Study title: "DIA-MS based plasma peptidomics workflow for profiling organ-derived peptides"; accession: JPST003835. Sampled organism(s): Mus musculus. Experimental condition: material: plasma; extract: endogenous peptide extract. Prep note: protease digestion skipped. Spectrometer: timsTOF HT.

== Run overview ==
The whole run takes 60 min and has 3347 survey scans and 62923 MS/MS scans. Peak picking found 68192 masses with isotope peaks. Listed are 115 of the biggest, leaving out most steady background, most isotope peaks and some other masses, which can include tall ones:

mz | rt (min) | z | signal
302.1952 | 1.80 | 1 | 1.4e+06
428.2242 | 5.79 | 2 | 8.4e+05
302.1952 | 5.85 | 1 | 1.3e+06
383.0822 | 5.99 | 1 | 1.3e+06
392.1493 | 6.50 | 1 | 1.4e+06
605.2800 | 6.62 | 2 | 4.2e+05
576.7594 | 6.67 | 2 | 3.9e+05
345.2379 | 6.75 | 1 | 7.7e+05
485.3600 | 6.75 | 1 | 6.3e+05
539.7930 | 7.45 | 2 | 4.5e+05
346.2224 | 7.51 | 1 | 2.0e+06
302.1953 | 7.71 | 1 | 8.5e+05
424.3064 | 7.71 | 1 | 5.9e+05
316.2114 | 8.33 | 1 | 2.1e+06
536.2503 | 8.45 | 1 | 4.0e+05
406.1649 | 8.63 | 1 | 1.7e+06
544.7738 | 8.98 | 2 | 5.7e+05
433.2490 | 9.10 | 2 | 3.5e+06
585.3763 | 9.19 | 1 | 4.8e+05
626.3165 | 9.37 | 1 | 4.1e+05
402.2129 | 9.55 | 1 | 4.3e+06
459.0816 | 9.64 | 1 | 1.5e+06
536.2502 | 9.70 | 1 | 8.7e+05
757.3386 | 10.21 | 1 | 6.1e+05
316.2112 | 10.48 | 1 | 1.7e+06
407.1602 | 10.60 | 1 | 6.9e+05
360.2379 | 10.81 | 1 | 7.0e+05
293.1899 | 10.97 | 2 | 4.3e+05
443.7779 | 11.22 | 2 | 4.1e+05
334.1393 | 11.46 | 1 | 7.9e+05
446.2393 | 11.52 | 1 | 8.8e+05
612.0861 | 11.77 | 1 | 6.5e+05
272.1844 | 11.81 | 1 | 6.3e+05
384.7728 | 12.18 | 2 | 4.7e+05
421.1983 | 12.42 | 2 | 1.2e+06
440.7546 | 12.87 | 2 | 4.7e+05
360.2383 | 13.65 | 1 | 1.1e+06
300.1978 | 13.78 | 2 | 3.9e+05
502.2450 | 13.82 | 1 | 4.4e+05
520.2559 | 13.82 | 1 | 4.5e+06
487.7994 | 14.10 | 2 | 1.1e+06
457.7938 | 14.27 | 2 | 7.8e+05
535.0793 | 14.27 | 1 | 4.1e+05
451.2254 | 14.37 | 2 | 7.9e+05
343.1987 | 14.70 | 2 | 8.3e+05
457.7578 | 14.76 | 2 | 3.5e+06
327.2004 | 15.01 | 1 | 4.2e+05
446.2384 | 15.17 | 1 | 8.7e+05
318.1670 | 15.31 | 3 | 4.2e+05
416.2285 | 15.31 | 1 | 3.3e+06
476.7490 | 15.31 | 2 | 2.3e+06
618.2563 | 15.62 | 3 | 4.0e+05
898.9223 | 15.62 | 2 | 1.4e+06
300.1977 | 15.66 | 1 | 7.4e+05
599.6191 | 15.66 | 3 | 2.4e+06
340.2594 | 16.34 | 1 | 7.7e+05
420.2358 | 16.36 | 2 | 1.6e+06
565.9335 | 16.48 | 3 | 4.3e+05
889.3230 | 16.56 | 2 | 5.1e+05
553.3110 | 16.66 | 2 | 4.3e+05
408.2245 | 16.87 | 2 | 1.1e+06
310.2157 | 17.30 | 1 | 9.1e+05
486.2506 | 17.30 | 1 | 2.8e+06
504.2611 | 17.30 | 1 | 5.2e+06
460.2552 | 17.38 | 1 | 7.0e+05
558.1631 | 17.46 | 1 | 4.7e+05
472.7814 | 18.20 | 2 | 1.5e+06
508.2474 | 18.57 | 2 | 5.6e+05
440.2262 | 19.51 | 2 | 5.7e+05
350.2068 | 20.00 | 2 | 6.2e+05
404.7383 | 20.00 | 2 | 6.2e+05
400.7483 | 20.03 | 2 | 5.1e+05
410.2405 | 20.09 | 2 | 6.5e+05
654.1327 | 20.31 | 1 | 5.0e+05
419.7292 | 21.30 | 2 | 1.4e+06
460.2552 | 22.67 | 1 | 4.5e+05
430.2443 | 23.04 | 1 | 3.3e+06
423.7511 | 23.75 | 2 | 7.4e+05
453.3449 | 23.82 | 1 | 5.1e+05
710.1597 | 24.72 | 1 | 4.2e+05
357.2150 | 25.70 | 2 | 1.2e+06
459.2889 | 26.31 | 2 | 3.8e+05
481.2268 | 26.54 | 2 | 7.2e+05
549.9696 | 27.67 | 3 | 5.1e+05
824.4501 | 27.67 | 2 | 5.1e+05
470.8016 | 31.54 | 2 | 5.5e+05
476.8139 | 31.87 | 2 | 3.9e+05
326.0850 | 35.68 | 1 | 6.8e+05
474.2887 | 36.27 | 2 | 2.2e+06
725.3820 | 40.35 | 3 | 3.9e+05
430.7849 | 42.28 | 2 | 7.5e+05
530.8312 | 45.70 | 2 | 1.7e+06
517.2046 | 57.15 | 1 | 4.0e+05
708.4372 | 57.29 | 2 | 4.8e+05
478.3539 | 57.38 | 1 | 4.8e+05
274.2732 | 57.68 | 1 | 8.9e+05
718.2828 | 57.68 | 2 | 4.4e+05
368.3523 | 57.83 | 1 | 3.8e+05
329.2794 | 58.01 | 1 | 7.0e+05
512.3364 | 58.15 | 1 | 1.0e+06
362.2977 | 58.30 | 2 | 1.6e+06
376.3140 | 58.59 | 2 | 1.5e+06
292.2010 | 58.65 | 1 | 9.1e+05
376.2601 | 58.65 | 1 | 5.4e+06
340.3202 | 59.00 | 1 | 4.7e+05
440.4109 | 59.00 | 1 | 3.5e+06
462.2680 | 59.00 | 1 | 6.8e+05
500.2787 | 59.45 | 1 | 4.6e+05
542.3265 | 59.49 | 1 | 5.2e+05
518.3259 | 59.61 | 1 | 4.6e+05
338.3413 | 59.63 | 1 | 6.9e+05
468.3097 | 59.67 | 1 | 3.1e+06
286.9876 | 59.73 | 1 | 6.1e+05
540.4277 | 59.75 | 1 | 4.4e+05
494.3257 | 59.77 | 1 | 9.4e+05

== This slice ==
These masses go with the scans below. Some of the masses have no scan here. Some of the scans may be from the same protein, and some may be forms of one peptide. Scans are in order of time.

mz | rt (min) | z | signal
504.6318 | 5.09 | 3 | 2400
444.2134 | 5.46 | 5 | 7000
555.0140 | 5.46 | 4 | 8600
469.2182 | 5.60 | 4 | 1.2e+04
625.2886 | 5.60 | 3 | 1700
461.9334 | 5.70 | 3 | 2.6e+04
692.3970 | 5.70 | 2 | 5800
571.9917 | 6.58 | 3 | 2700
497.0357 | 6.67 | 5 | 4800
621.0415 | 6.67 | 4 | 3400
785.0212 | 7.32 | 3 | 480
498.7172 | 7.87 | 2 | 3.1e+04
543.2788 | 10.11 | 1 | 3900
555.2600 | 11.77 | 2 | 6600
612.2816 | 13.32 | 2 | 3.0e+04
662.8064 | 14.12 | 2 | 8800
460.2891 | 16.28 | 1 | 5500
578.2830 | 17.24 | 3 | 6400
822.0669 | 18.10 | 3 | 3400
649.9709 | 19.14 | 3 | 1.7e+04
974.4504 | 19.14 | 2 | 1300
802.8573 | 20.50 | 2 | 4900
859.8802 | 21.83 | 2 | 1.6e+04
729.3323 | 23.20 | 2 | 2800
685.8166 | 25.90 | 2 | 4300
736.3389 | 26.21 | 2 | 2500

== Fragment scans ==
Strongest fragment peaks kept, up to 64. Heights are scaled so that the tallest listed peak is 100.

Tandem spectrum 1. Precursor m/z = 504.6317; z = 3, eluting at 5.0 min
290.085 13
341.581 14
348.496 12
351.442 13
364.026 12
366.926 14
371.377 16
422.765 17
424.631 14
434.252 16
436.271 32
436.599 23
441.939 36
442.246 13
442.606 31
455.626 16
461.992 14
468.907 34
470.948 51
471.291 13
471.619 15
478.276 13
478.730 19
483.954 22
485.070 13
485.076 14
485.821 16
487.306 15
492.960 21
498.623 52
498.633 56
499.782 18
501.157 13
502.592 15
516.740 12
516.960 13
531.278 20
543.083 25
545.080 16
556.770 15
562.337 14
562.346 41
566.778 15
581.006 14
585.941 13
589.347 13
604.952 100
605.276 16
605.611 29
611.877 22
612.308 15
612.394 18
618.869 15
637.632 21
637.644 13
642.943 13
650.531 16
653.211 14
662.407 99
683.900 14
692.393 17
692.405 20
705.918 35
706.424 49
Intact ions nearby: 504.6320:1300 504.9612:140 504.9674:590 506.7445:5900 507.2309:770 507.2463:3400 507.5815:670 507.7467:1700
Likeliest peptide: TSTVKKQVTKTYK
Estimated confidence: 90%
Also possible: none in contention
From: Fibrinogen alpha chain (Fga, E9PV24)
Marked peaks: 434.252 (y7 2+); 441.939 (y11 3+); 470.948 (y12 3+); 478.276 (b9-H2O 2+); 498.623 (p-H2O 3+); 562.346 (y9 2+); 611.877 (y10 2+); 662.407 (y11 2+); 705.918 (y12 2+); 706.424 (y12 2+ iso1)

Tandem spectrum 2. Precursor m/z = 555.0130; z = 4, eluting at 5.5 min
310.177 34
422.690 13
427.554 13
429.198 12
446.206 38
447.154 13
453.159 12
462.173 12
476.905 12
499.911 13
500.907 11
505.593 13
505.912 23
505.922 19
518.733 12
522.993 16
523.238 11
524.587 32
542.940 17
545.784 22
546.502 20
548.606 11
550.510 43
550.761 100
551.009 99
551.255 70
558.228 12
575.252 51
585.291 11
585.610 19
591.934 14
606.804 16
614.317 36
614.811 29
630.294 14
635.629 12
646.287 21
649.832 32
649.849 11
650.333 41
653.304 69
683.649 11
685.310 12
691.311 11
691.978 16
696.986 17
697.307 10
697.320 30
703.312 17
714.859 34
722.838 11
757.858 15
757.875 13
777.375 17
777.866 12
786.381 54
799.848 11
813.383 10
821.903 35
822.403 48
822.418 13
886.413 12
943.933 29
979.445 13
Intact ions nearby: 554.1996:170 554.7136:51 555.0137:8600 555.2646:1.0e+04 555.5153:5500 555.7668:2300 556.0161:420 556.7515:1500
Likeliest peptide: KMADEAGSEAHREGETRNTK
Estimated confidence: 99%
Also possible: none in contention
From: Fibrinogen alpha chain (Fga, E9PV24)
Marked peaks: 310.177 (y5 2+); 446.206 (b4); 447.154 (internal-MADE); 522.993 (y19 4+); 524.587 (y14 3+); 545.784 (y9 2+); 550.510 (p-H2O 4+); 550.761 (p-NH3 4+); 551.009 (p-NH3 4+ iso1); 551.255 (p-NH3 4+ iso2); 558.228 (b5-NH3); 575.252 (b5); 614.317 (y10 2+); 646.287 (b6); 649.832 (y11 2+); 650.333 (y11 2+ iso1); 653.304 (y18 3+); 685.310 (b7-H2O); 696.986 (y19 3+); 697.320 (y19 3+ iso1); 703.312 (b7); 757.875 (y13 2+); 777.375 (y14-H2O 2+); 777.866 (y14-NH3 2+); 786.381 (y14 2+); 799.848 (b15 2+); 813.383 (y15-NH3 2+); 821.903 (y15 2+); 822.403 (y15 2+ iso1); 886.413 (y16 2+); 943.933 (y17 2+); 979.445 (y18 2+)

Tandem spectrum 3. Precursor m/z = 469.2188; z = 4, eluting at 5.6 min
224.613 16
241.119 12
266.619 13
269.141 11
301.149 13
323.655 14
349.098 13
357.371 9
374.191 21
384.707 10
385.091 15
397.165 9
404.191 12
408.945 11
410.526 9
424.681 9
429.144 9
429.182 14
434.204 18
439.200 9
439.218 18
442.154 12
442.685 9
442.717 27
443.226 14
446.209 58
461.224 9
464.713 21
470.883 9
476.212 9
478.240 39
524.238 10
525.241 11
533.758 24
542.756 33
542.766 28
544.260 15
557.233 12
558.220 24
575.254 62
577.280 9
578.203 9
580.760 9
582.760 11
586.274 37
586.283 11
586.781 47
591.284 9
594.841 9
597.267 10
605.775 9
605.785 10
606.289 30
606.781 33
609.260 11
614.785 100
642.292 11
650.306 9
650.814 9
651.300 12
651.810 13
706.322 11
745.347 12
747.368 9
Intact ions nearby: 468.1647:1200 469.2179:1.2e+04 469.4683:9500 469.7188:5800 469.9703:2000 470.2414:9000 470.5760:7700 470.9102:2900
Compared with scan 2, this peptide measures about 343.18 Da lighter. The peaks in common include that scan's b4 and b5. Moved by the same mass, divided by the ion's charge: scan 2's y9 2+ to 374.191 (y6 2+ here), y10 2+ to 442.717 (y7 2+ here), y11 2+ to 478.240 (y8 2+ here), y13 2+ to 586.274 (y10 2+ here), y14 2+ to 614.785 (y11 2+ here).
Likeliest peptide: KMADEAGSEAHREGETR
Estimated confidence: 99%
Also possible: none in contention
From: Fibrinogen alpha chain (Fga, E9PV24)
Marked peaks: 374.191 (y6 2+); 429.182 (b4-NH3); 434.204 (y7-NH3 2+); 442.717 (y7 2+); 446.209 (b4); 464.713 (p-H2O 4+); 478.240 (y8 2+); 533.758 (y9-H2O 2+); 542.756 (y9 2+); 557.233 (b5-H2O); 558.220 (b5-NH3); 575.254 (b5); 577.280 (y10-H2O 2+); 586.274 (y10 2+); 586.781 (y10 2+ iso1); 591.284 (y5); 605.785 (y11-H2O 2+); 614.785 (y11 2+); 642.292 (b12 2+); 650.306 (y12 2+); 650.814 (y12 2+ iso1); 706.322 (y13-NH3 2+); 747.368 (y6)

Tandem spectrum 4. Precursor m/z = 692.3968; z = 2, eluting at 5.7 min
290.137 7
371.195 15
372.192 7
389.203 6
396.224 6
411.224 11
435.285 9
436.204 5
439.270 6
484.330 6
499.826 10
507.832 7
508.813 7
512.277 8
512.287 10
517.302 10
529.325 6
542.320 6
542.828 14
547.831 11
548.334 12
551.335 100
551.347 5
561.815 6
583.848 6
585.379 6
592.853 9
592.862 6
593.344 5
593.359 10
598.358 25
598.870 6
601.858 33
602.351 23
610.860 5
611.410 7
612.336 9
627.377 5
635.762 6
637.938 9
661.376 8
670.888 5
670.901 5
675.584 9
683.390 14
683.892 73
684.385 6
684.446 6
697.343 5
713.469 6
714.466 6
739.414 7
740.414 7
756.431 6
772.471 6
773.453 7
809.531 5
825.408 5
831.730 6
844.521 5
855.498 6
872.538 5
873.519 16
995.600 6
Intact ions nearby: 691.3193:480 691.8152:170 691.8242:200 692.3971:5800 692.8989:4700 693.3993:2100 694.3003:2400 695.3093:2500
Likeliest peptide: TSTVKKQVTKTY
Estimated confidence: 99%
Also possible: none in contention
From: Fibrinogen alpha chain (Fga, E9PV24)
Marked peaks: 290.137 (b3); 371.195 (b4-H2O); 389.203 (b4); 411.224 (y3); 512.277 (y4); 517.302 (b5); 542.828 (b10-NH3 2+); 547.831 (y9 2+); 548.334 (y9 2+ iso1); 551.335 (b10 2+); 592.853 (b11-H2O 2+); 593.344 (b11-NH3 2+); 593.359 (b11-H2O 2+ iso1); 598.358 (y10 2+); 601.858 (b11 2+); 627.377 (b6-H2O); 683.390 (p-H2O 2+); 683.892 (p-NH3 2+); 756.431 (b7-NH3); 773.453 (b7); 855.498 (b8-NH3); 995.600 (y8)

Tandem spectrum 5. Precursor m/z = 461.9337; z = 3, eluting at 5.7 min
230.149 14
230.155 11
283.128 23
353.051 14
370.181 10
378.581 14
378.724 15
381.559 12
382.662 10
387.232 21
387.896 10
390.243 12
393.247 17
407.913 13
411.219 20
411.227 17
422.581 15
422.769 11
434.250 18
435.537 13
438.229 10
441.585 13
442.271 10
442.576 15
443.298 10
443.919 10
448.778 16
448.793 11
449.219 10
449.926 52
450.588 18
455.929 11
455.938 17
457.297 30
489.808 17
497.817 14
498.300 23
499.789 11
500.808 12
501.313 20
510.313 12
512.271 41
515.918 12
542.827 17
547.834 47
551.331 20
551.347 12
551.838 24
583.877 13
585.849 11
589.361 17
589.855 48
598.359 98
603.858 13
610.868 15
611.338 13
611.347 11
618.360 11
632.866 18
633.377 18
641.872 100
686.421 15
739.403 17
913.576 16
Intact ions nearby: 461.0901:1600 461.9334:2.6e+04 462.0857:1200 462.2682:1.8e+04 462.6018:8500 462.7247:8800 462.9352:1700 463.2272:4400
Same neutral mass as scan 4, in a different charge state and at about the same time. The peaks in common include scan 4's b10 2+, y3, y4, y9 2+ and y10 2+.
Likeliest peptide: TSTVKKQVTKTY
Estimated confidence: 99%
Also possible: none in contention
From: Fibrinogen alpha chain (Fga, E9PV24)
Marked peaks: 230.149 (internal-TK); 283.128 (y2); 378.724 (b7-NH3 2+); 387.232 (b7 2+); 411.227 (y3); 434.250 (y7 2+); 455.929 (p-H2O 3+); 498.300 (y8 2+); 512.271 (y4); 542.827 (b10-NH3 2+); 547.834 (y9 2+); 551.331 (b10 2+); 589.361 (y10-H2O 2+); 598.359 (y10 2+); 611.338 (y5); 632.866 (y11-H2O 2+); 641.872 (y11 2+); 739.403 (y6)

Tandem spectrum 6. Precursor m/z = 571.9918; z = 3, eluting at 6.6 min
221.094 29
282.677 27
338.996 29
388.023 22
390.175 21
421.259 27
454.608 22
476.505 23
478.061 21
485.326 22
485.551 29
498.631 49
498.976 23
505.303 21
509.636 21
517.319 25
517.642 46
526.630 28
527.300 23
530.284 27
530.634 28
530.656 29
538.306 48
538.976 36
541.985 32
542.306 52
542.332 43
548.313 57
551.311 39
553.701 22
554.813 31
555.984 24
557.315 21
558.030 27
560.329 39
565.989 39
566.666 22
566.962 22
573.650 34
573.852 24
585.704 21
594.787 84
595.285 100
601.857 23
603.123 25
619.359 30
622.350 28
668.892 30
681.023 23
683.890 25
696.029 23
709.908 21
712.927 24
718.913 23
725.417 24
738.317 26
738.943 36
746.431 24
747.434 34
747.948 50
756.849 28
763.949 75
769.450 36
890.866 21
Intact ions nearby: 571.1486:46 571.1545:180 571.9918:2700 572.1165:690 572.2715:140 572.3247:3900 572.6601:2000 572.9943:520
Likeliest peptide: TSTVKKQVTKTYKMA
Estimated confidence: 60%
Also possible: none in contention
From: Fibrinogen alpha chain (Fga, E9PV24), if the peptide is right
Marked peaks: 221.094 (y2); 538.306 (y14 3+); 542.332 (b10-H2O 2+); 565.989 (p-H2O 3+); 595.285 (y5-H2O); 601.857 (b11 2+); 712.927 (y12 2+); 747.434 (b13 2+)

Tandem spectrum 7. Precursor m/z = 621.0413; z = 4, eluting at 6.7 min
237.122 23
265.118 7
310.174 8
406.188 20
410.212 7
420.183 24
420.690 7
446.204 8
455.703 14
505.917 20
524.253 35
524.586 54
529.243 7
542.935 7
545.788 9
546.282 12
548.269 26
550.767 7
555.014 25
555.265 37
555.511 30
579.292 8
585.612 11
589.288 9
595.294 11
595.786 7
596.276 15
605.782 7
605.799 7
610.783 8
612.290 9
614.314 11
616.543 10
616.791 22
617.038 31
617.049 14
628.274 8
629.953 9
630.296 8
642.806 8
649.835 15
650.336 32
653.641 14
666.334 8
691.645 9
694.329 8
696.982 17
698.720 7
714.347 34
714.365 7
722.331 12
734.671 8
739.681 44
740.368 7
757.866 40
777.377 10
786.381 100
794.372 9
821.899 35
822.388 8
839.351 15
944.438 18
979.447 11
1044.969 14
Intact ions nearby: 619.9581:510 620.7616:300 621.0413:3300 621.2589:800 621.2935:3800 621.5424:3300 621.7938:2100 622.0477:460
Relative to scan 2, the neutral mass is about 264.11 Da heavier. The peaks in common include scan 2's y10 2+, y11 2+, y13 2+, y14 2+, y14 3+, y15 2+, y18 2+ and y19 3+. Shifted by that mass: scan 2's b5 to 839.351 (b7 here).
Likeliest peptide: TYKMADEAGSEAHREGETRNTK
Estimated confidence: 99%
Also possible: none in contention
From: Fibrinogen alpha chain (Fga, E9PV24)
Marked peaks: 237.122 (a2); 265.118 (b2); 310.174 (y5 2+); 420.183 (b7 2+); 446.204 (internal-KMAD); 455.703 (b8 2+); 524.253 (b4); 524.586 (y14 3+); 545.788 (y9 2+); 548.269 (y15 3+); 555.014 (y20 4+); 555.265 (y20 4+ iso1); 555.511 (y20 4+ iso2); 595.294 (b5); 605.799 (y10-NH3 2+); 614.314 (y10 2+); 616.543 (p-H2O 4+); 616.791 (p-NH3 4+); 617.038 (p-NH3 4+ iso1); 649.835 (y11 2+); 696.982 (y19 3+); 714.347 (y12 2+); 739.681 (y20 3+); 757.866 (y13 2+); 777.377 (y14-H2O 2+); 786.381 (y14 2+); 821.899 (y15 2+); 839.351 (b7); 979.447 (y18 2+); 1044.969 (y19 2+)

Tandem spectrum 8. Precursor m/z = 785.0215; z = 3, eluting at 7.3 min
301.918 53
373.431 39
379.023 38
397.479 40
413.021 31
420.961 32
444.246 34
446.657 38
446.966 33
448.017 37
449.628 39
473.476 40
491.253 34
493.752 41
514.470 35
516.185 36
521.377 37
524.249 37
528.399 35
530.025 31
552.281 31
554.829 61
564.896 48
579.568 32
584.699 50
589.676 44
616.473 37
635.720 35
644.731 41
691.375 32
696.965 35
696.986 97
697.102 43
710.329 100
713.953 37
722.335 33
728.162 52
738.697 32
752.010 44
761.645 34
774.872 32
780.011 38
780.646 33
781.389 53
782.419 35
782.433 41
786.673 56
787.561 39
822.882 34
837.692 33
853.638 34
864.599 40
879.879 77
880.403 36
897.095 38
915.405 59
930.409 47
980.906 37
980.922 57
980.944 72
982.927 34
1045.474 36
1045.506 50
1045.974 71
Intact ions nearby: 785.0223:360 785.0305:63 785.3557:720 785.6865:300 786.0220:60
Compared with scan 7, the neutral mass is about 128.09 Da lighter. The peaks in common include that scan's b4. Moved by the same mass, divided by the ion's charge: scan 7's y14 2+ to 722.335 (y13 2+ here), y18 2+ to 915.405 (y17 2+ here), y19 2+ to 980.922 (y18 2+ here), y20 3+ to 696.986 (y19 3+ here).
Likeliest peptide: TYKMADEAGSEAHREGETRNT
Estimated confidence: 90%
Also possible: none in contention
From: Fibrinogen alpha chain (Fga, E9PV24)
Marked peaks: 491.253 (y4); 524.249 (b4); 696.986 (y19 3+); 710.329 (b6); 722.335 (y13 2+); 879.879 (y16 2+); 915.405 (y17 2+); 980.922 (y18 2+)

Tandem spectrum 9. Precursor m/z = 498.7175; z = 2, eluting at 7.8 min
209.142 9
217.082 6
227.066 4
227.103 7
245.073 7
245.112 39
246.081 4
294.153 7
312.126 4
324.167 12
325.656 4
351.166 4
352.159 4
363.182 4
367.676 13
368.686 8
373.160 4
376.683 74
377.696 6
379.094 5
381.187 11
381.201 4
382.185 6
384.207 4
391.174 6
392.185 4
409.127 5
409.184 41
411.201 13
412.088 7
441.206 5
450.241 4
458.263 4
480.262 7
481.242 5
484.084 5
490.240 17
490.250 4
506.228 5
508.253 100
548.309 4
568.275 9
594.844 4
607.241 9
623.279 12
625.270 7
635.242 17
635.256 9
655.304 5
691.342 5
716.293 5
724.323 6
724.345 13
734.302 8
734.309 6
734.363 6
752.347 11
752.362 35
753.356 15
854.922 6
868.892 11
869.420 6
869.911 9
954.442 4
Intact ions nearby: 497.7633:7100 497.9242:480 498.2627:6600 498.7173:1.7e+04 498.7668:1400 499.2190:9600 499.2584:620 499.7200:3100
Likeliest peptide: EDPSSHVPE
Estimated confidence: 99%
Also possible: none in contention
From: Fibrinogen alpha chain (Fga, E9PV24)
Marked peaks: 217.082 (a2); 227.066 (b2-H2O); 227.103 (y2-H2O); 245.073 (b2); 245.112 (y2); 324.167 (internal-SHV); 367.676 (y7-H2O 2+); 376.683 (y7 2+); 409.184 (internal-PSSH); 411.201 (internal-SSHV); 481.242 (y4); 508.253 (internal-PSSHV); 568.275 (y5); 635.242 (b6-H2O); 655.304 (y6); 734.309 (b7-H2O); 752.362 (y7)

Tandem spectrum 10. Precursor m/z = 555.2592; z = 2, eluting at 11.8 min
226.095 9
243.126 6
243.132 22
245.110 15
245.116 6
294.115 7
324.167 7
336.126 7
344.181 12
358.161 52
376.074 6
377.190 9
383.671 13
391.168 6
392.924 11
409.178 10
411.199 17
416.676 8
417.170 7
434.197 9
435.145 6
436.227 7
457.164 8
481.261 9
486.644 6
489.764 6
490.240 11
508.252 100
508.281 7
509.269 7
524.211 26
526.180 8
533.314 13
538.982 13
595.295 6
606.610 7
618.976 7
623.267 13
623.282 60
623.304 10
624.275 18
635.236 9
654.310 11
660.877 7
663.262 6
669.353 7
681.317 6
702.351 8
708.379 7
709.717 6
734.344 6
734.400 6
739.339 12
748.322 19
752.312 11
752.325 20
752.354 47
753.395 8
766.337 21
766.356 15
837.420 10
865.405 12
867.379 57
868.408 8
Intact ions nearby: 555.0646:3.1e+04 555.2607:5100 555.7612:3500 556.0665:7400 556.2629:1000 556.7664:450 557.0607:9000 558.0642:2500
Against scan 9, the neutral mass is about 113.08 Da heavier. The peaks in common include scan 9's y2 and y7. Moved by the same mass: that scan's b2 to 358.161 (b3 here).
Likeliest peptide: IEDPSSHVPE
Estimated confidence: 90%
Also possible: none in contention
From: Fibrinogen alpha chain (Fga, E9PV24)
Marked peaks: 243.132 (b2); 245.116 (y2); 324.167 (internal-SHV); 344.181 (y3); 358.161 (b3); 383.671 (b7 2+); 411.199 (internal-SSHV); 434.197 (y8 2+); 508.252 (internal-PSSHV); 734.344 (y7-H2O); 748.322 (b7-H2O); 752.354 (y7); 766.337 (b7); 865.405 (b8); 867.379 (y8)

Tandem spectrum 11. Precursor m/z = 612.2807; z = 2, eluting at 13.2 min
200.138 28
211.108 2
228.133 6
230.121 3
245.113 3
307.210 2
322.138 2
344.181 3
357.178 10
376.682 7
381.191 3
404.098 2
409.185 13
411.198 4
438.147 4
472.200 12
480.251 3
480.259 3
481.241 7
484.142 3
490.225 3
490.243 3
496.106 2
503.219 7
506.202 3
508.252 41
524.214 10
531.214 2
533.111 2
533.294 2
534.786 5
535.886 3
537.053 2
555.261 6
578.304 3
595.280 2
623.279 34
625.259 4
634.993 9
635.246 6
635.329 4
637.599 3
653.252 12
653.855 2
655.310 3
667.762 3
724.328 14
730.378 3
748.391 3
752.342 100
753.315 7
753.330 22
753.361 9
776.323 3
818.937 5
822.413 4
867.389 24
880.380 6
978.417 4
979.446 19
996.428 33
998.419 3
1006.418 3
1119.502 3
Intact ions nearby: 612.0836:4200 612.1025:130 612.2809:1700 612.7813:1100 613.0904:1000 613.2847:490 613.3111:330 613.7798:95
Compared with scan 10, this peptide measures about 114.04 Da heavier. Shared peaks include scan 10's y2, y3 and y8. Shifted by that mass: scan 10's b2 to 357.178 (b3 here), b3 to 472.200 (b4 here), b7 to 880.380 (b8 here), b8 to 979.446 (b9 here).
Likeliest peptide: NIEDPSSHVPE
Estimated confidence: 99%
Also possible: none in contention
From: Fibrinogen alpha chain (Fga, E9PV24)
Marked peaks: 200.138 (a2); 211.108 (b2-NH3); 228.133 (b2); 245.113 (y2); 344.181 (y3); 357.178 (b3); 376.682 (y7 2+); 409.185 (internal-PSSH); 411.198 (internal-SSHV); 472.200 (b4); 481.241 (y4); 490.225 (b9 2+); 508.252 (internal-PSSHV); 555.261 (y10 2+); 655.310 (y6); 867.389 (y8); 880.380 (b8); 978.417 (y9-H2O); 979.446 (b9); 996.428 (y9)

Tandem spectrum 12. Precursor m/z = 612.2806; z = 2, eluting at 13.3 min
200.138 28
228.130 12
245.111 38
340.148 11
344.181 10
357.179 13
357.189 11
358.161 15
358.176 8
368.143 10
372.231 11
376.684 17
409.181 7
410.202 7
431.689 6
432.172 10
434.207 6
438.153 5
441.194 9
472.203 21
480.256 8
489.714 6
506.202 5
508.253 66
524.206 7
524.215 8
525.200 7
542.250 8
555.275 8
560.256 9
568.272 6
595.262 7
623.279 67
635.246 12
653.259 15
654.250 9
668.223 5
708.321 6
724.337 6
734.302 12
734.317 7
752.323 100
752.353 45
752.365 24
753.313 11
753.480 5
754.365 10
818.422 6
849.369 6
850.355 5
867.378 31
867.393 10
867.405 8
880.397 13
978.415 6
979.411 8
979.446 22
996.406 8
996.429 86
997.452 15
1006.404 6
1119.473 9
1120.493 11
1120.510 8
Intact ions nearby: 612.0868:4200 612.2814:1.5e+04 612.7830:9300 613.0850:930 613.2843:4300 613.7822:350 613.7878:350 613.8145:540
Same precursor as scan 11 and at about the same time. Recurring here: that scan's b4, b8, b9, y2, y3, y7 2+, y8 and y9.
Likeliest peptide: NIEDPSSHVPE
Estimated confidence: 99%
Also possible: none in contention
From: Fibrinogen alpha chain (Fga, E9PV24)
Marked peaks: 200.138 (a2); 228.130 (b2); 245.111 (y2); 340.148 (b3-NH3); 344.181 (y3); 357.179 (b3); 358.161 (internal-IED); 376.684 (y7 2+); 409.181 (internal-PSSH); 431.689 (b8-H2O 2+); 432.172 (b8-NH3 2+); 472.203 (b4); 489.714 (y9-H2O 2+); 508.253 (internal-PSSHV); 568.272 (y5); 752.353 (y7); 849.369 (y8-H2O); 867.378 (y8); 880.397 (b8); 978.415 (y9-H2O); 979.446 (b9); 996.429 (y9)

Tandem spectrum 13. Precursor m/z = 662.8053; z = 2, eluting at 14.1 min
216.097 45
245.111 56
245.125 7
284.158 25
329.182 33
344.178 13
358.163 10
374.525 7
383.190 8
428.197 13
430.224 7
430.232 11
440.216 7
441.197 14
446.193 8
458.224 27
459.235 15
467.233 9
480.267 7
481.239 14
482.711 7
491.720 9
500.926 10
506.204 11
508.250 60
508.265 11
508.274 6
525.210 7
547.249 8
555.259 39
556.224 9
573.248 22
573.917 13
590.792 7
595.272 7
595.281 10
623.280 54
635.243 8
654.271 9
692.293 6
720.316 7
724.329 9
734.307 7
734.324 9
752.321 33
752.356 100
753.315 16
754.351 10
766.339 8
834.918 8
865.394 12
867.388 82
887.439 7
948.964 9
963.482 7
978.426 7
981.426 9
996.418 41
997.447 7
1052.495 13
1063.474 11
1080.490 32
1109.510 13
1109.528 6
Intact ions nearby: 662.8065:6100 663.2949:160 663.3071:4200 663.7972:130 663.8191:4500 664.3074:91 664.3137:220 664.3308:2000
Relative to scan 11, this peptide measures about 101.05 Da heavier. Shared peaks include scan 11's y2, y3, y4, y8, y9 and y10 2+. Moved by the same mass: that scan's b2 to 329.182 (b3 here), b3 to 458.224 (b4 here), b4 to 573.248 (b5 here), b8 to 981.426 (b9 here), b9 to 1080.490 (b10 here).
Likeliest peptide: TNIEDPSSHVPE
Estimated confidence: 99%
Also possible: none in contention
From: Fibrinogen alpha chain (Fga, E9PV24)
Marked peaks: 216.097 (b2); 245.111 (y2); 329.182 (b3); 344.178 (y3); 358.163 (internal-IED); 430.232 (a4); 440.216 (b4-H2O); 441.197 (b4-NH3); 458.224 (b4); 481.239 (y4); 508.250 (internal-PSSHV); 555.259 (y10 2+); 556.224 (b5-NH3); 573.248 (b5); 752.356 (y7); 867.388 (y8); 978.426 (y9-H2O); 981.426 (b9); 996.418 (y9); 1052.495 (a10); 1063.474 (b10-NH3); 1080.490 (b10); 1109.510 (y10)

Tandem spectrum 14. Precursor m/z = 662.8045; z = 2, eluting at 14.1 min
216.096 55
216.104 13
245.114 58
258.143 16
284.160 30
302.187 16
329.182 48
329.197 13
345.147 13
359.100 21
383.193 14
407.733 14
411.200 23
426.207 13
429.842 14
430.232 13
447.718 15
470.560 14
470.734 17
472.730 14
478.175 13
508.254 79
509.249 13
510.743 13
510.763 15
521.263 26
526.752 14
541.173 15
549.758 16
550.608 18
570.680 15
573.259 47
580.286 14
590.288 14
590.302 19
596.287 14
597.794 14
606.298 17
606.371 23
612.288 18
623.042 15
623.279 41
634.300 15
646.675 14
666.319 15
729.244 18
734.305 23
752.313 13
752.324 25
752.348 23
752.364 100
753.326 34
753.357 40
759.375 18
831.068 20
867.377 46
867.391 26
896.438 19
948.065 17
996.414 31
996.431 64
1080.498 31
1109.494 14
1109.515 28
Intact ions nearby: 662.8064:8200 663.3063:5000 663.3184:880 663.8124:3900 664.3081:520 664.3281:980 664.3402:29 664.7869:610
Same precursor as scan 13 and at about the same time. Shared peaks include that scan's b3, b5, b10, y2, y7, y8, y9 and y10.
Likeliest peptide: TNIEDPSSHVPE
Estimated confidence: 99%
Also possible: none in contention
From: Fibrinogen alpha chain (Fga, E9PV24)
Marked peaks: 216.096 (b2); 245.114 (y2); 329.182 (b3); 411.200 (internal-SSHV); 508.254 (internal-PSSHV); 573.259 (b5); 612.288 (y11 2+); 752.364 (y7); 867.391 (y8); 996.431 (y9); 1080.498 (b10); 1109.515 (y10)

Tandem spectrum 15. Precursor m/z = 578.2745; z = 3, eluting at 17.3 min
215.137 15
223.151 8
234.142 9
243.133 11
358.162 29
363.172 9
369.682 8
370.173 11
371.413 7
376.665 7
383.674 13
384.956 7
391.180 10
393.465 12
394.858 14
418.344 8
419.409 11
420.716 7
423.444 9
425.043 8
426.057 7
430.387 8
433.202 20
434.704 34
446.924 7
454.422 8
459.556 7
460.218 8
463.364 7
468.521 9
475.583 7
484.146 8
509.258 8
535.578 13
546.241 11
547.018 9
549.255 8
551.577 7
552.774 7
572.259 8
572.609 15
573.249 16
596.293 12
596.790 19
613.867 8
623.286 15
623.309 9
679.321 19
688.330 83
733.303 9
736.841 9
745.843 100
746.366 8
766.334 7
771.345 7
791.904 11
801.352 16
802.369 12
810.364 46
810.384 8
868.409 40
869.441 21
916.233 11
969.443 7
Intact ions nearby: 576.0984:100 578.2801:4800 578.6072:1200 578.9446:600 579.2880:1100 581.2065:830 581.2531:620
Relative to scan 10, this peptide measures about 623.30 Da heavier. Shared peaks include that scan's b2, b3, b7 and b7 2+. Moved by the same mass, divided by the ion's charge: scan 10's y2 to 868.409 (y8 here), y8 2+ to 745.843 (y14 2+ here).
Likeliest peptide: IEDPSSHVPEFSSSSK
Estimated confidence: 99%
Also possible: none in contention
From: Fibrinogen alpha chain (Fga, E9PV24)
Marked peaks: 215.137 (a2); 234.142 (y2); 243.133 (b2); 358.162 (b3); 383.674 (b7 2+); 391.180 (y4-NH3); 433.202 (b8 2+); 434.704 (y8 2+); 552.774 (y10 2+); 572.259 (p-H2O 3+); 596.293 (y11 2+); 679.321 (y13-H2O 2+); 688.330 (y13 2+); 736.841 (y14-H2O 2+); 745.843 (y14 2+); 766.334 (b7); 771.345 (y7); 801.352 (y15-H2O 2+); 810.364 (y15 2+); 868.409 (y8)

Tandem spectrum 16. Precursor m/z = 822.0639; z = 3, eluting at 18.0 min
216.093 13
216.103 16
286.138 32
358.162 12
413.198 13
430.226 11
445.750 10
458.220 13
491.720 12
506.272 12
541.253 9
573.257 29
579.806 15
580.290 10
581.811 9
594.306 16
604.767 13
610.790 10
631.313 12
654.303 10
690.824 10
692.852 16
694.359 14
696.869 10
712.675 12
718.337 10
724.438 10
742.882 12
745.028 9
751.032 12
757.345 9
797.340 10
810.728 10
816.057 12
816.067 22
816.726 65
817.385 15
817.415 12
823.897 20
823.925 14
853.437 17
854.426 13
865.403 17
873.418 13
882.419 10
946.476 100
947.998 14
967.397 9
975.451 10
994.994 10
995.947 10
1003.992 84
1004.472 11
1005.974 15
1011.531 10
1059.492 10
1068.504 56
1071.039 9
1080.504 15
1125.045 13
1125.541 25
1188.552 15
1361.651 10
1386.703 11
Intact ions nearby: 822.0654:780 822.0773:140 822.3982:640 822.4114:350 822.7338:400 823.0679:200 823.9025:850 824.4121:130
Against scan 13, the neutral mass is about 1139.57 Da heavier. The peaks in common include scan 13's b4, b5 and b10. Shifted by that mass, divided by the ion's charge: scan 13's y10 2+ to 1125.045 (y21 2+ here).
Likeliest peptide: TNIEDPSSHVPEFSSSSKTSTVK
Estimated confidence: 90%
Also possible: none in contention
From: Fibrinogen alpha chain (Fga, E9PV24)
Marked peaks: 358.162 (internal-IED); 458.220 (b4); 506.272 (y10 2+); 573.257 (b5); 579.806 (y11 2+); 692.852 (y13 2+); 712.675 (y20 3+); 718.337 (b13-H2O 2+); 757.345 (b7); 816.067 (p-H2O 3+); 854.426 (y16 2+); 946.476 (y18 2+); 994.994 (y19-H2O 2+); 1003.992 (y19 2+); 1011.531 (y10); 1059.492 (b20 2+); 1068.504 (y20 2+); 1080.504 (b10); 1125.045 (y21 2+); 1125.541 (y21 2+ iso1)

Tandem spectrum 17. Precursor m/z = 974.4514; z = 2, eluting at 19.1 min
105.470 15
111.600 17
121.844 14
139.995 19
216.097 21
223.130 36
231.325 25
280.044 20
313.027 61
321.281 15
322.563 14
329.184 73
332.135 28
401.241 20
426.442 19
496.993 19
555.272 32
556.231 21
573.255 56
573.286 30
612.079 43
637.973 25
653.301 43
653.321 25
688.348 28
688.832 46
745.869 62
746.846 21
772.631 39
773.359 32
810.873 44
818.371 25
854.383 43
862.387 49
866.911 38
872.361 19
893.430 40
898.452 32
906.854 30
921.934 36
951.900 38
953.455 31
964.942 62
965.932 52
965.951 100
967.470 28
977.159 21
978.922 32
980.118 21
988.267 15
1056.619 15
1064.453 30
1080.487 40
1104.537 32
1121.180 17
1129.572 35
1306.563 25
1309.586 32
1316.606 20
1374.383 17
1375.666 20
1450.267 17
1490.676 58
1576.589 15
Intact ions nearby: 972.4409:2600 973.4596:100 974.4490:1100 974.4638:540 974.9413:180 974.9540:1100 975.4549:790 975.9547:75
Against scan 16, the neutral mass is about 516.28 Da lighter. Shared peaks include scan 16's b5 and b10. Shifted by that mass, divided by the ion's charge: scan 16's y21 2+ to 866.911 (y16 2+ here).
Likeliest peptide: TNIEDPSSHVPEFSSSSK
Estimated confidence: 90%
Also possible: none in contention
From: Fibrinogen alpha chain (Fga, E9PV24)
Marked peaks: 216.097 (b2); 329.184 (b3); 556.231 (b5-NH3); 573.255 (b5); 866.911 (y16 2+); 965.932 (p-NH3 2+); 967.470 (y9); 1080.487 (b10); 1104.537 (y10); 1375.666 (y13); 1490.676 (y14)

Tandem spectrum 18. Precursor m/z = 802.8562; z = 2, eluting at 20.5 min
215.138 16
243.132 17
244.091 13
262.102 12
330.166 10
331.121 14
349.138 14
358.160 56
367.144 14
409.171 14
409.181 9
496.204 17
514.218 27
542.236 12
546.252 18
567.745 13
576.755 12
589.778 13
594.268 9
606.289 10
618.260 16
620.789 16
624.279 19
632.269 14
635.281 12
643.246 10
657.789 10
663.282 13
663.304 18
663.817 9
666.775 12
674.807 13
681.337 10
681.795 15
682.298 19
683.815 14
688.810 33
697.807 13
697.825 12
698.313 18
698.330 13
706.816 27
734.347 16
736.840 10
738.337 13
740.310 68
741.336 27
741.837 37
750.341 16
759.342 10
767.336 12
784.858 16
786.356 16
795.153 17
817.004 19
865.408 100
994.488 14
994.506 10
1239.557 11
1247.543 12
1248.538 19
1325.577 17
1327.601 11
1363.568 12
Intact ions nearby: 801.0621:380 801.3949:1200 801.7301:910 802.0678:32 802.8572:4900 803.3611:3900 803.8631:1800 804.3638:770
Compared with scan 15, the neutral mass is about 128.10 Da lighter. The peaks in common include that scan's b2 and b3. Moved by the same mass, divided by the ion's charge: that scan's y7 to 643.246 (y6 here), y8 to 740.310 (y7 here), y13 2+ to 624.279 (y12 2+ here), y14 2+ to 681.795 (y13 2+ here).
Likeliest peptide: IEDPSSHVPEFSSSS
Estimated confidence: 99%
Also possible: none in contention
From: Fibrinogen alpha chain (Fga, E9PV24)
Marked peaks: 215.138 (a2); 243.132 (b2); 262.102 (y3-H2O); 330.166 (a3); 349.138 (y4-H2O); 358.160 (b3); 367.144 (y4); 409.171 (internal-FSSS); 409.181 (internal-PSSH); 496.204 (y5-H2O); 514.218 (y5); 542.236 (b5); 546.252 (b10 2+); 624.279 (y12 2+); 643.246 (y6); 663.304 (b12 2+); 681.795 (y13 2+); 682.298 (y13 2+ iso1); 697.807 (b13-H2O 2+); 698.313 (b13-H2O 2+ iso1); 706.816 (b13 2+); 740.310 (y7); 741.336 (b14-H2O 2+); 741.837 (b14-H2O 2+ iso1); 750.341 (b14 2+); 865.408 (b8); 1247.543 (y12); 1325.577 (b12)

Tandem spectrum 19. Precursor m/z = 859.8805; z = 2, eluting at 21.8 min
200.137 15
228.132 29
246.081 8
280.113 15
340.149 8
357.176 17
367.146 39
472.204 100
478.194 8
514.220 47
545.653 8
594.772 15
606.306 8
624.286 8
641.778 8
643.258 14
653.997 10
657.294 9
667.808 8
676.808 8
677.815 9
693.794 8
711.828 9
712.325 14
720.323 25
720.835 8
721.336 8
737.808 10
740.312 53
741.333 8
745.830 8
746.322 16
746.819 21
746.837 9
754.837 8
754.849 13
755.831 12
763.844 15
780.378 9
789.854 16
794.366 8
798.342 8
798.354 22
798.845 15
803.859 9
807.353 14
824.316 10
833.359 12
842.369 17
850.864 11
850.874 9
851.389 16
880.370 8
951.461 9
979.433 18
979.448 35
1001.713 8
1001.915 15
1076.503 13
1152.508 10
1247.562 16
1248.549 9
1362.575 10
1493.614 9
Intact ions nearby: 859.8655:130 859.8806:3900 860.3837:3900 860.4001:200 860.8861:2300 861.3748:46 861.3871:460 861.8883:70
Compared with scan 18, the neutral mass is about 114.05 Da heavier. The peaks in common include scan 18's y4, y5, y6, y7, y12 and y12 2+. Moved by the same mass, divided by the ion's charge: that scan's b2 to 357.176 (b3 here), b3 to 472.204 (b4 here), b8 to 979.448 (b9 here), b12 2+ to 720.323 (b13 2+ here), b13 2+ to 763.844 (b14 2+ here).
Likeliest peptide: NIEDPSSHVPEFSSSS
Estimated confidence: 99%
Also possible: none in contention
From: Fibrinogen alpha chain (Fga, E9PV24)
Marked peaks: 200.137 (a2); 228.132 (b2); 280.113 (y3); 340.149 (b3-NH3); 357.176 (b3); 367.146 (y4); 472.204 (b4); 514.220 (y5); 594.772 (b11-NH3 2+); 624.286 (y12 2+); 643.258 (y6); 667.808 (b12-H2O 2+); 676.808 (b12 2+); 720.323 (b13 2+); 740.312 (y7); 746.322 (y14 2+); 746.819 (y14 2+ iso1); 754.837 (b14-H2O 2+); 763.844 (b14 2+); 798.354 (b15-H2O 2+); 798.845 (b15-NH3 2+); 807.353 (b15 2+); 850.874 (p-H2O 2+); 880.370 (b8); 979.448 (b9); 1076.503 (b10); 1247.562 (y12); 1362.575 (y13)

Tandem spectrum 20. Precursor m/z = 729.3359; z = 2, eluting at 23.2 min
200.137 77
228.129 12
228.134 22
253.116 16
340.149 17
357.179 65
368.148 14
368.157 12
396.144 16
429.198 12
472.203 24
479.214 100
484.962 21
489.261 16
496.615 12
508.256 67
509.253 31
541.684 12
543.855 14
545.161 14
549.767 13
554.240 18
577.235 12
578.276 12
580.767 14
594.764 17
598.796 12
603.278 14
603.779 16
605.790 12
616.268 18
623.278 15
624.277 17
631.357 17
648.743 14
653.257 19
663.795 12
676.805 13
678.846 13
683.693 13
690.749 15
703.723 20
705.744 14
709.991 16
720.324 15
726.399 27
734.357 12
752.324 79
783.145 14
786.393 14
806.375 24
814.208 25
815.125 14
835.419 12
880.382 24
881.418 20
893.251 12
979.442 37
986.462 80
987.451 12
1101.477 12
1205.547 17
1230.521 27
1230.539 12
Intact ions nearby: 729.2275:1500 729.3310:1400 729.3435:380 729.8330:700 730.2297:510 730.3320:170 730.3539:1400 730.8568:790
Against scan 11, this peptide measures about 234.11 Da heavier. The peaks in common include scan 11's b2, b3, b4, b8 and b9. Shifted by that mass: that scan's y2 to 479.214 (y4 here), y8 to 1101.477 (y10 here), y9 to 1230.521 (y11 here).
Likeliest peptide: NIEDPSSHVPEFS
Estimated confidence: 99%
Also possible: none in contention
From: Fibrinogen alpha chain (Fga, E9PV24)
Marked peaks: 200.137 (a2); 228.134 (b2); 253.116 (y2); 340.149 (b3-NH3); 357.179 (b3); 472.203 (b4); 479.214 (y4); 578.276 (y5); 594.764 (b11-NH3 2+); 603.278 (b11 2+); 603.779 (b11 2+ iso1); 676.805 (b12 2+); 720.324 (p-H2O 2+); 880.382 (b8); 979.442 (b9); 986.462 (y9); 1101.477 (y10); 1205.547 (b11); 1230.521 (y11)

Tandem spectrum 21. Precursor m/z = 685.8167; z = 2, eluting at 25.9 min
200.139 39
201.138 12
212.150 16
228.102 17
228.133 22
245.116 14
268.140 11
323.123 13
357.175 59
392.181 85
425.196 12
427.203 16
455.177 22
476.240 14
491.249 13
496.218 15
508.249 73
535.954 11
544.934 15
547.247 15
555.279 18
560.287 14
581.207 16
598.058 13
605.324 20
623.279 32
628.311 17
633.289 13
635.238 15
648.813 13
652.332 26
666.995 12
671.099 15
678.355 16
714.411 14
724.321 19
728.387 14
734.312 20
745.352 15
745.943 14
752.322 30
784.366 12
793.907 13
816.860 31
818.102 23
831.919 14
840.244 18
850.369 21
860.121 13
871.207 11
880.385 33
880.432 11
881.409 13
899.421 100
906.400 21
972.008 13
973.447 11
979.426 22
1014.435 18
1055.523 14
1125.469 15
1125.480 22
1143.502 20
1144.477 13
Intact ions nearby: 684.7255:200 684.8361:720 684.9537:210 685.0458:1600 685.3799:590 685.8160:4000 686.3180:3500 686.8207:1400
Against scan 20, the neutral mass is about 87.04 Da lighter. Recurring here: that scan's b2, b3 and b8. Moved by the same mass: scan 20's y4 to 392.181 (y3 here), y5 to 491.249 (y4 here), y9 to 899.421 (y8 here), y10 to 1014.435 (y9 here), y11 to 1143.502 (y10 here).
Likeliest peptide: NIEDPSSHVPEF
Estimated confidence: 99%
Also possible: none in contention
From: Fibrinogen alpha chain (Fga, E9PV24)
Marked peaks: 200.139 (a2); 228.133 (b2); 357.175 (b3); 392.181 (y3); 455.177 (b4-NH3); 491.249 (y4); 508.249 (internal-PSSHV); 628.311 (y5); 784.366 (y7-H2O); 880.385 (b8); 881.409 (y8-H2O); 899.421 (y8); 1014.435 (y9); 1125.480 (y10-H2O); 1143.502 (y10)

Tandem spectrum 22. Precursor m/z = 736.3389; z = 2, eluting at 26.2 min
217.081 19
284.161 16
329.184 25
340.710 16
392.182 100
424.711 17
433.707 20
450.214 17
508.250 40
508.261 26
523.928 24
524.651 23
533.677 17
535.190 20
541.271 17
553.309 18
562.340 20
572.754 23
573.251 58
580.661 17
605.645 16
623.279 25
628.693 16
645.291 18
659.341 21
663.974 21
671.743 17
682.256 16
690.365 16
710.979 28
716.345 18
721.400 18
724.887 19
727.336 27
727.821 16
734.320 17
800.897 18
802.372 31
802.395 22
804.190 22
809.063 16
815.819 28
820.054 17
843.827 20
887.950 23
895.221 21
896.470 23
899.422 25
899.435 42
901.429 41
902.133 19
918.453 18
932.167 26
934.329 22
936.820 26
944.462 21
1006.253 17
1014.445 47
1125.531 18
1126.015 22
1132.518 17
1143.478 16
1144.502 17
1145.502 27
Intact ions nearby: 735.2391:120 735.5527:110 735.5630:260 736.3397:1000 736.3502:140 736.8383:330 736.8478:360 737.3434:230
Relative to scan 21, the neutral mass is about 101.04 Da heavier. Recurring here: that scan's y3, y8, y9 and y10. Shifted by that mass: that scan's b2 to 329.184 (b3 here).
Likeliest peptide: TNIEDPSSHVPEF
Estimated confidence: 90%
Also possible: none in contention
From: Fibrinogen alpha chain (Fga, E9PV24)
Marked peaks: 329.184 (b3); 392.182 (y3); 450.214 (y8 2+); 508.250 (internal-PSSHV); 573.251 (b5); 645.291 (b12-NH3 2+); 727.336 (p-H2O 2+); 727.821 (p-NH3 2+); 802.372 (y7); 899.422 (y8); 1014.445 (y9); 1143.478 (y10)

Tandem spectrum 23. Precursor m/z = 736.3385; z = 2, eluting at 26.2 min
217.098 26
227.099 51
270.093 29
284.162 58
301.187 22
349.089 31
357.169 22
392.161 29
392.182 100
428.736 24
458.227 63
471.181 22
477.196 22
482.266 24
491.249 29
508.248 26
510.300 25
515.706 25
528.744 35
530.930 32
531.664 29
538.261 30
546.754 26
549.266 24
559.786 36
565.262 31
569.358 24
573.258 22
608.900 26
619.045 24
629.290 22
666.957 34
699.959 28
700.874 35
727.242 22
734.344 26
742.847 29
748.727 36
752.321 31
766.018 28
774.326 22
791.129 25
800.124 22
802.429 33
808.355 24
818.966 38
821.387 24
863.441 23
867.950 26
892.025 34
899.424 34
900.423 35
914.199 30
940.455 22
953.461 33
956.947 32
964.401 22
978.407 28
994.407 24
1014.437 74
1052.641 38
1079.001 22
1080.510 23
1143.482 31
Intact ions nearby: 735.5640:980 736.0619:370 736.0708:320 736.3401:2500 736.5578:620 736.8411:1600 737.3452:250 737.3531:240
Same precursor as scan 22 and at about the same time. Recurring here: scan 22's b5, y3, y8, y9 and y10.
Likeliest peptide: TNIEDPSSHVPEF
Estimated confidence: 90%
Also possible: none in contention
From: Fibrinogen alpha chain (Fga, E9PV24)
Marked peaks: 301.187 (a3); 392.182 (y3); 458.227 (b4); 491.249 (y4); 508.248 (internal-PSSHV); 573.258 (b5); 899.424 (y8); 900.423 (y8 iso1); 964.401 (b9-NH3); 1014.437 (y9); 1080.510 (b10); 1143.482 (y10)

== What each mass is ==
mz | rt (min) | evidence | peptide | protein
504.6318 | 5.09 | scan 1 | TSTVKKQVTKTYK | Fga
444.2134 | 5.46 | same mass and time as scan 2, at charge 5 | KMADEAGSEAHREGETRNTK | Fga
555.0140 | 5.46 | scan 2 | KMADEAGSEAHREGETRNTK | Fga
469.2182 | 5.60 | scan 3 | KMADEAGSEAHREGETR | Fga
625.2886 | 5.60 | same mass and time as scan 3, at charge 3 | KMADEAGSEAHREGETR | Fga
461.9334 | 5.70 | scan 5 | TSTVKKQVTKTY | Fga
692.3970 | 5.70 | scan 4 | TSTVKKQVTKTY | Fga
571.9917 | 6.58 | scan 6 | TSTVKKQVTKTYKMA (uncertain) | Fga, if the peptide is right
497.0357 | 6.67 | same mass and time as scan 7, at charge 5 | TYKMADEAGSEAHREGETRNTK | Fga
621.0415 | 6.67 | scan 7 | TYKMADEAGSEAHREGETRNTK | Fga
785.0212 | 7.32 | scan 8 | TYKMADEAGSEAHREGETRNT | Fga
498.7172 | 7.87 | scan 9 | EDPSSHVPE | Fga
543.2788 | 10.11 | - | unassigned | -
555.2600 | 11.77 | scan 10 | IEDPSSHVPE | Fga
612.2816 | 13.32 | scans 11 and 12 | NIEDPSSHVPE | Fga
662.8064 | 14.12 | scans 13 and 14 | TNIEDPSSHVPE | Fga
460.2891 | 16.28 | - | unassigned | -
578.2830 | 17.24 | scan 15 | IEDPSSHVPEFSSSSK | Fga
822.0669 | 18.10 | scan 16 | TNIEDPSSHVPEFSSSSKTSTVK | Fga
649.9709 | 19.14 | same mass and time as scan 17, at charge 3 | TNIEDPSSHVPEFSSSSK | Fga
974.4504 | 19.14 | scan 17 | TNIEDPSSHVPEFSSSSK | Fga
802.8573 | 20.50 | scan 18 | IEDPSSHVPEFSSSS | Fga
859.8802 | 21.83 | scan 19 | NIEDPSSHVPEFSSSS | Fga
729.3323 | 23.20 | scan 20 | NIEDPSSHVPEFS | Fga
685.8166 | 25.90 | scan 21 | NIEDPSSHVPEF | Fga
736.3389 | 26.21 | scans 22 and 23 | TNIEDPSSHVPEF | Fga

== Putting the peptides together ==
- Scans 1, 2, 3, 4, 5, 7, 8, 9, 10, 11, 12, 13, 14, 15, 16, 17, 18, 19, 20, 21, 22 and 23: 18 peptides of Fibrinogen alpha chain (Fga, E9PV24). These scans cover residues 494-543 of its 789 residues. Scan 6 may belong here too.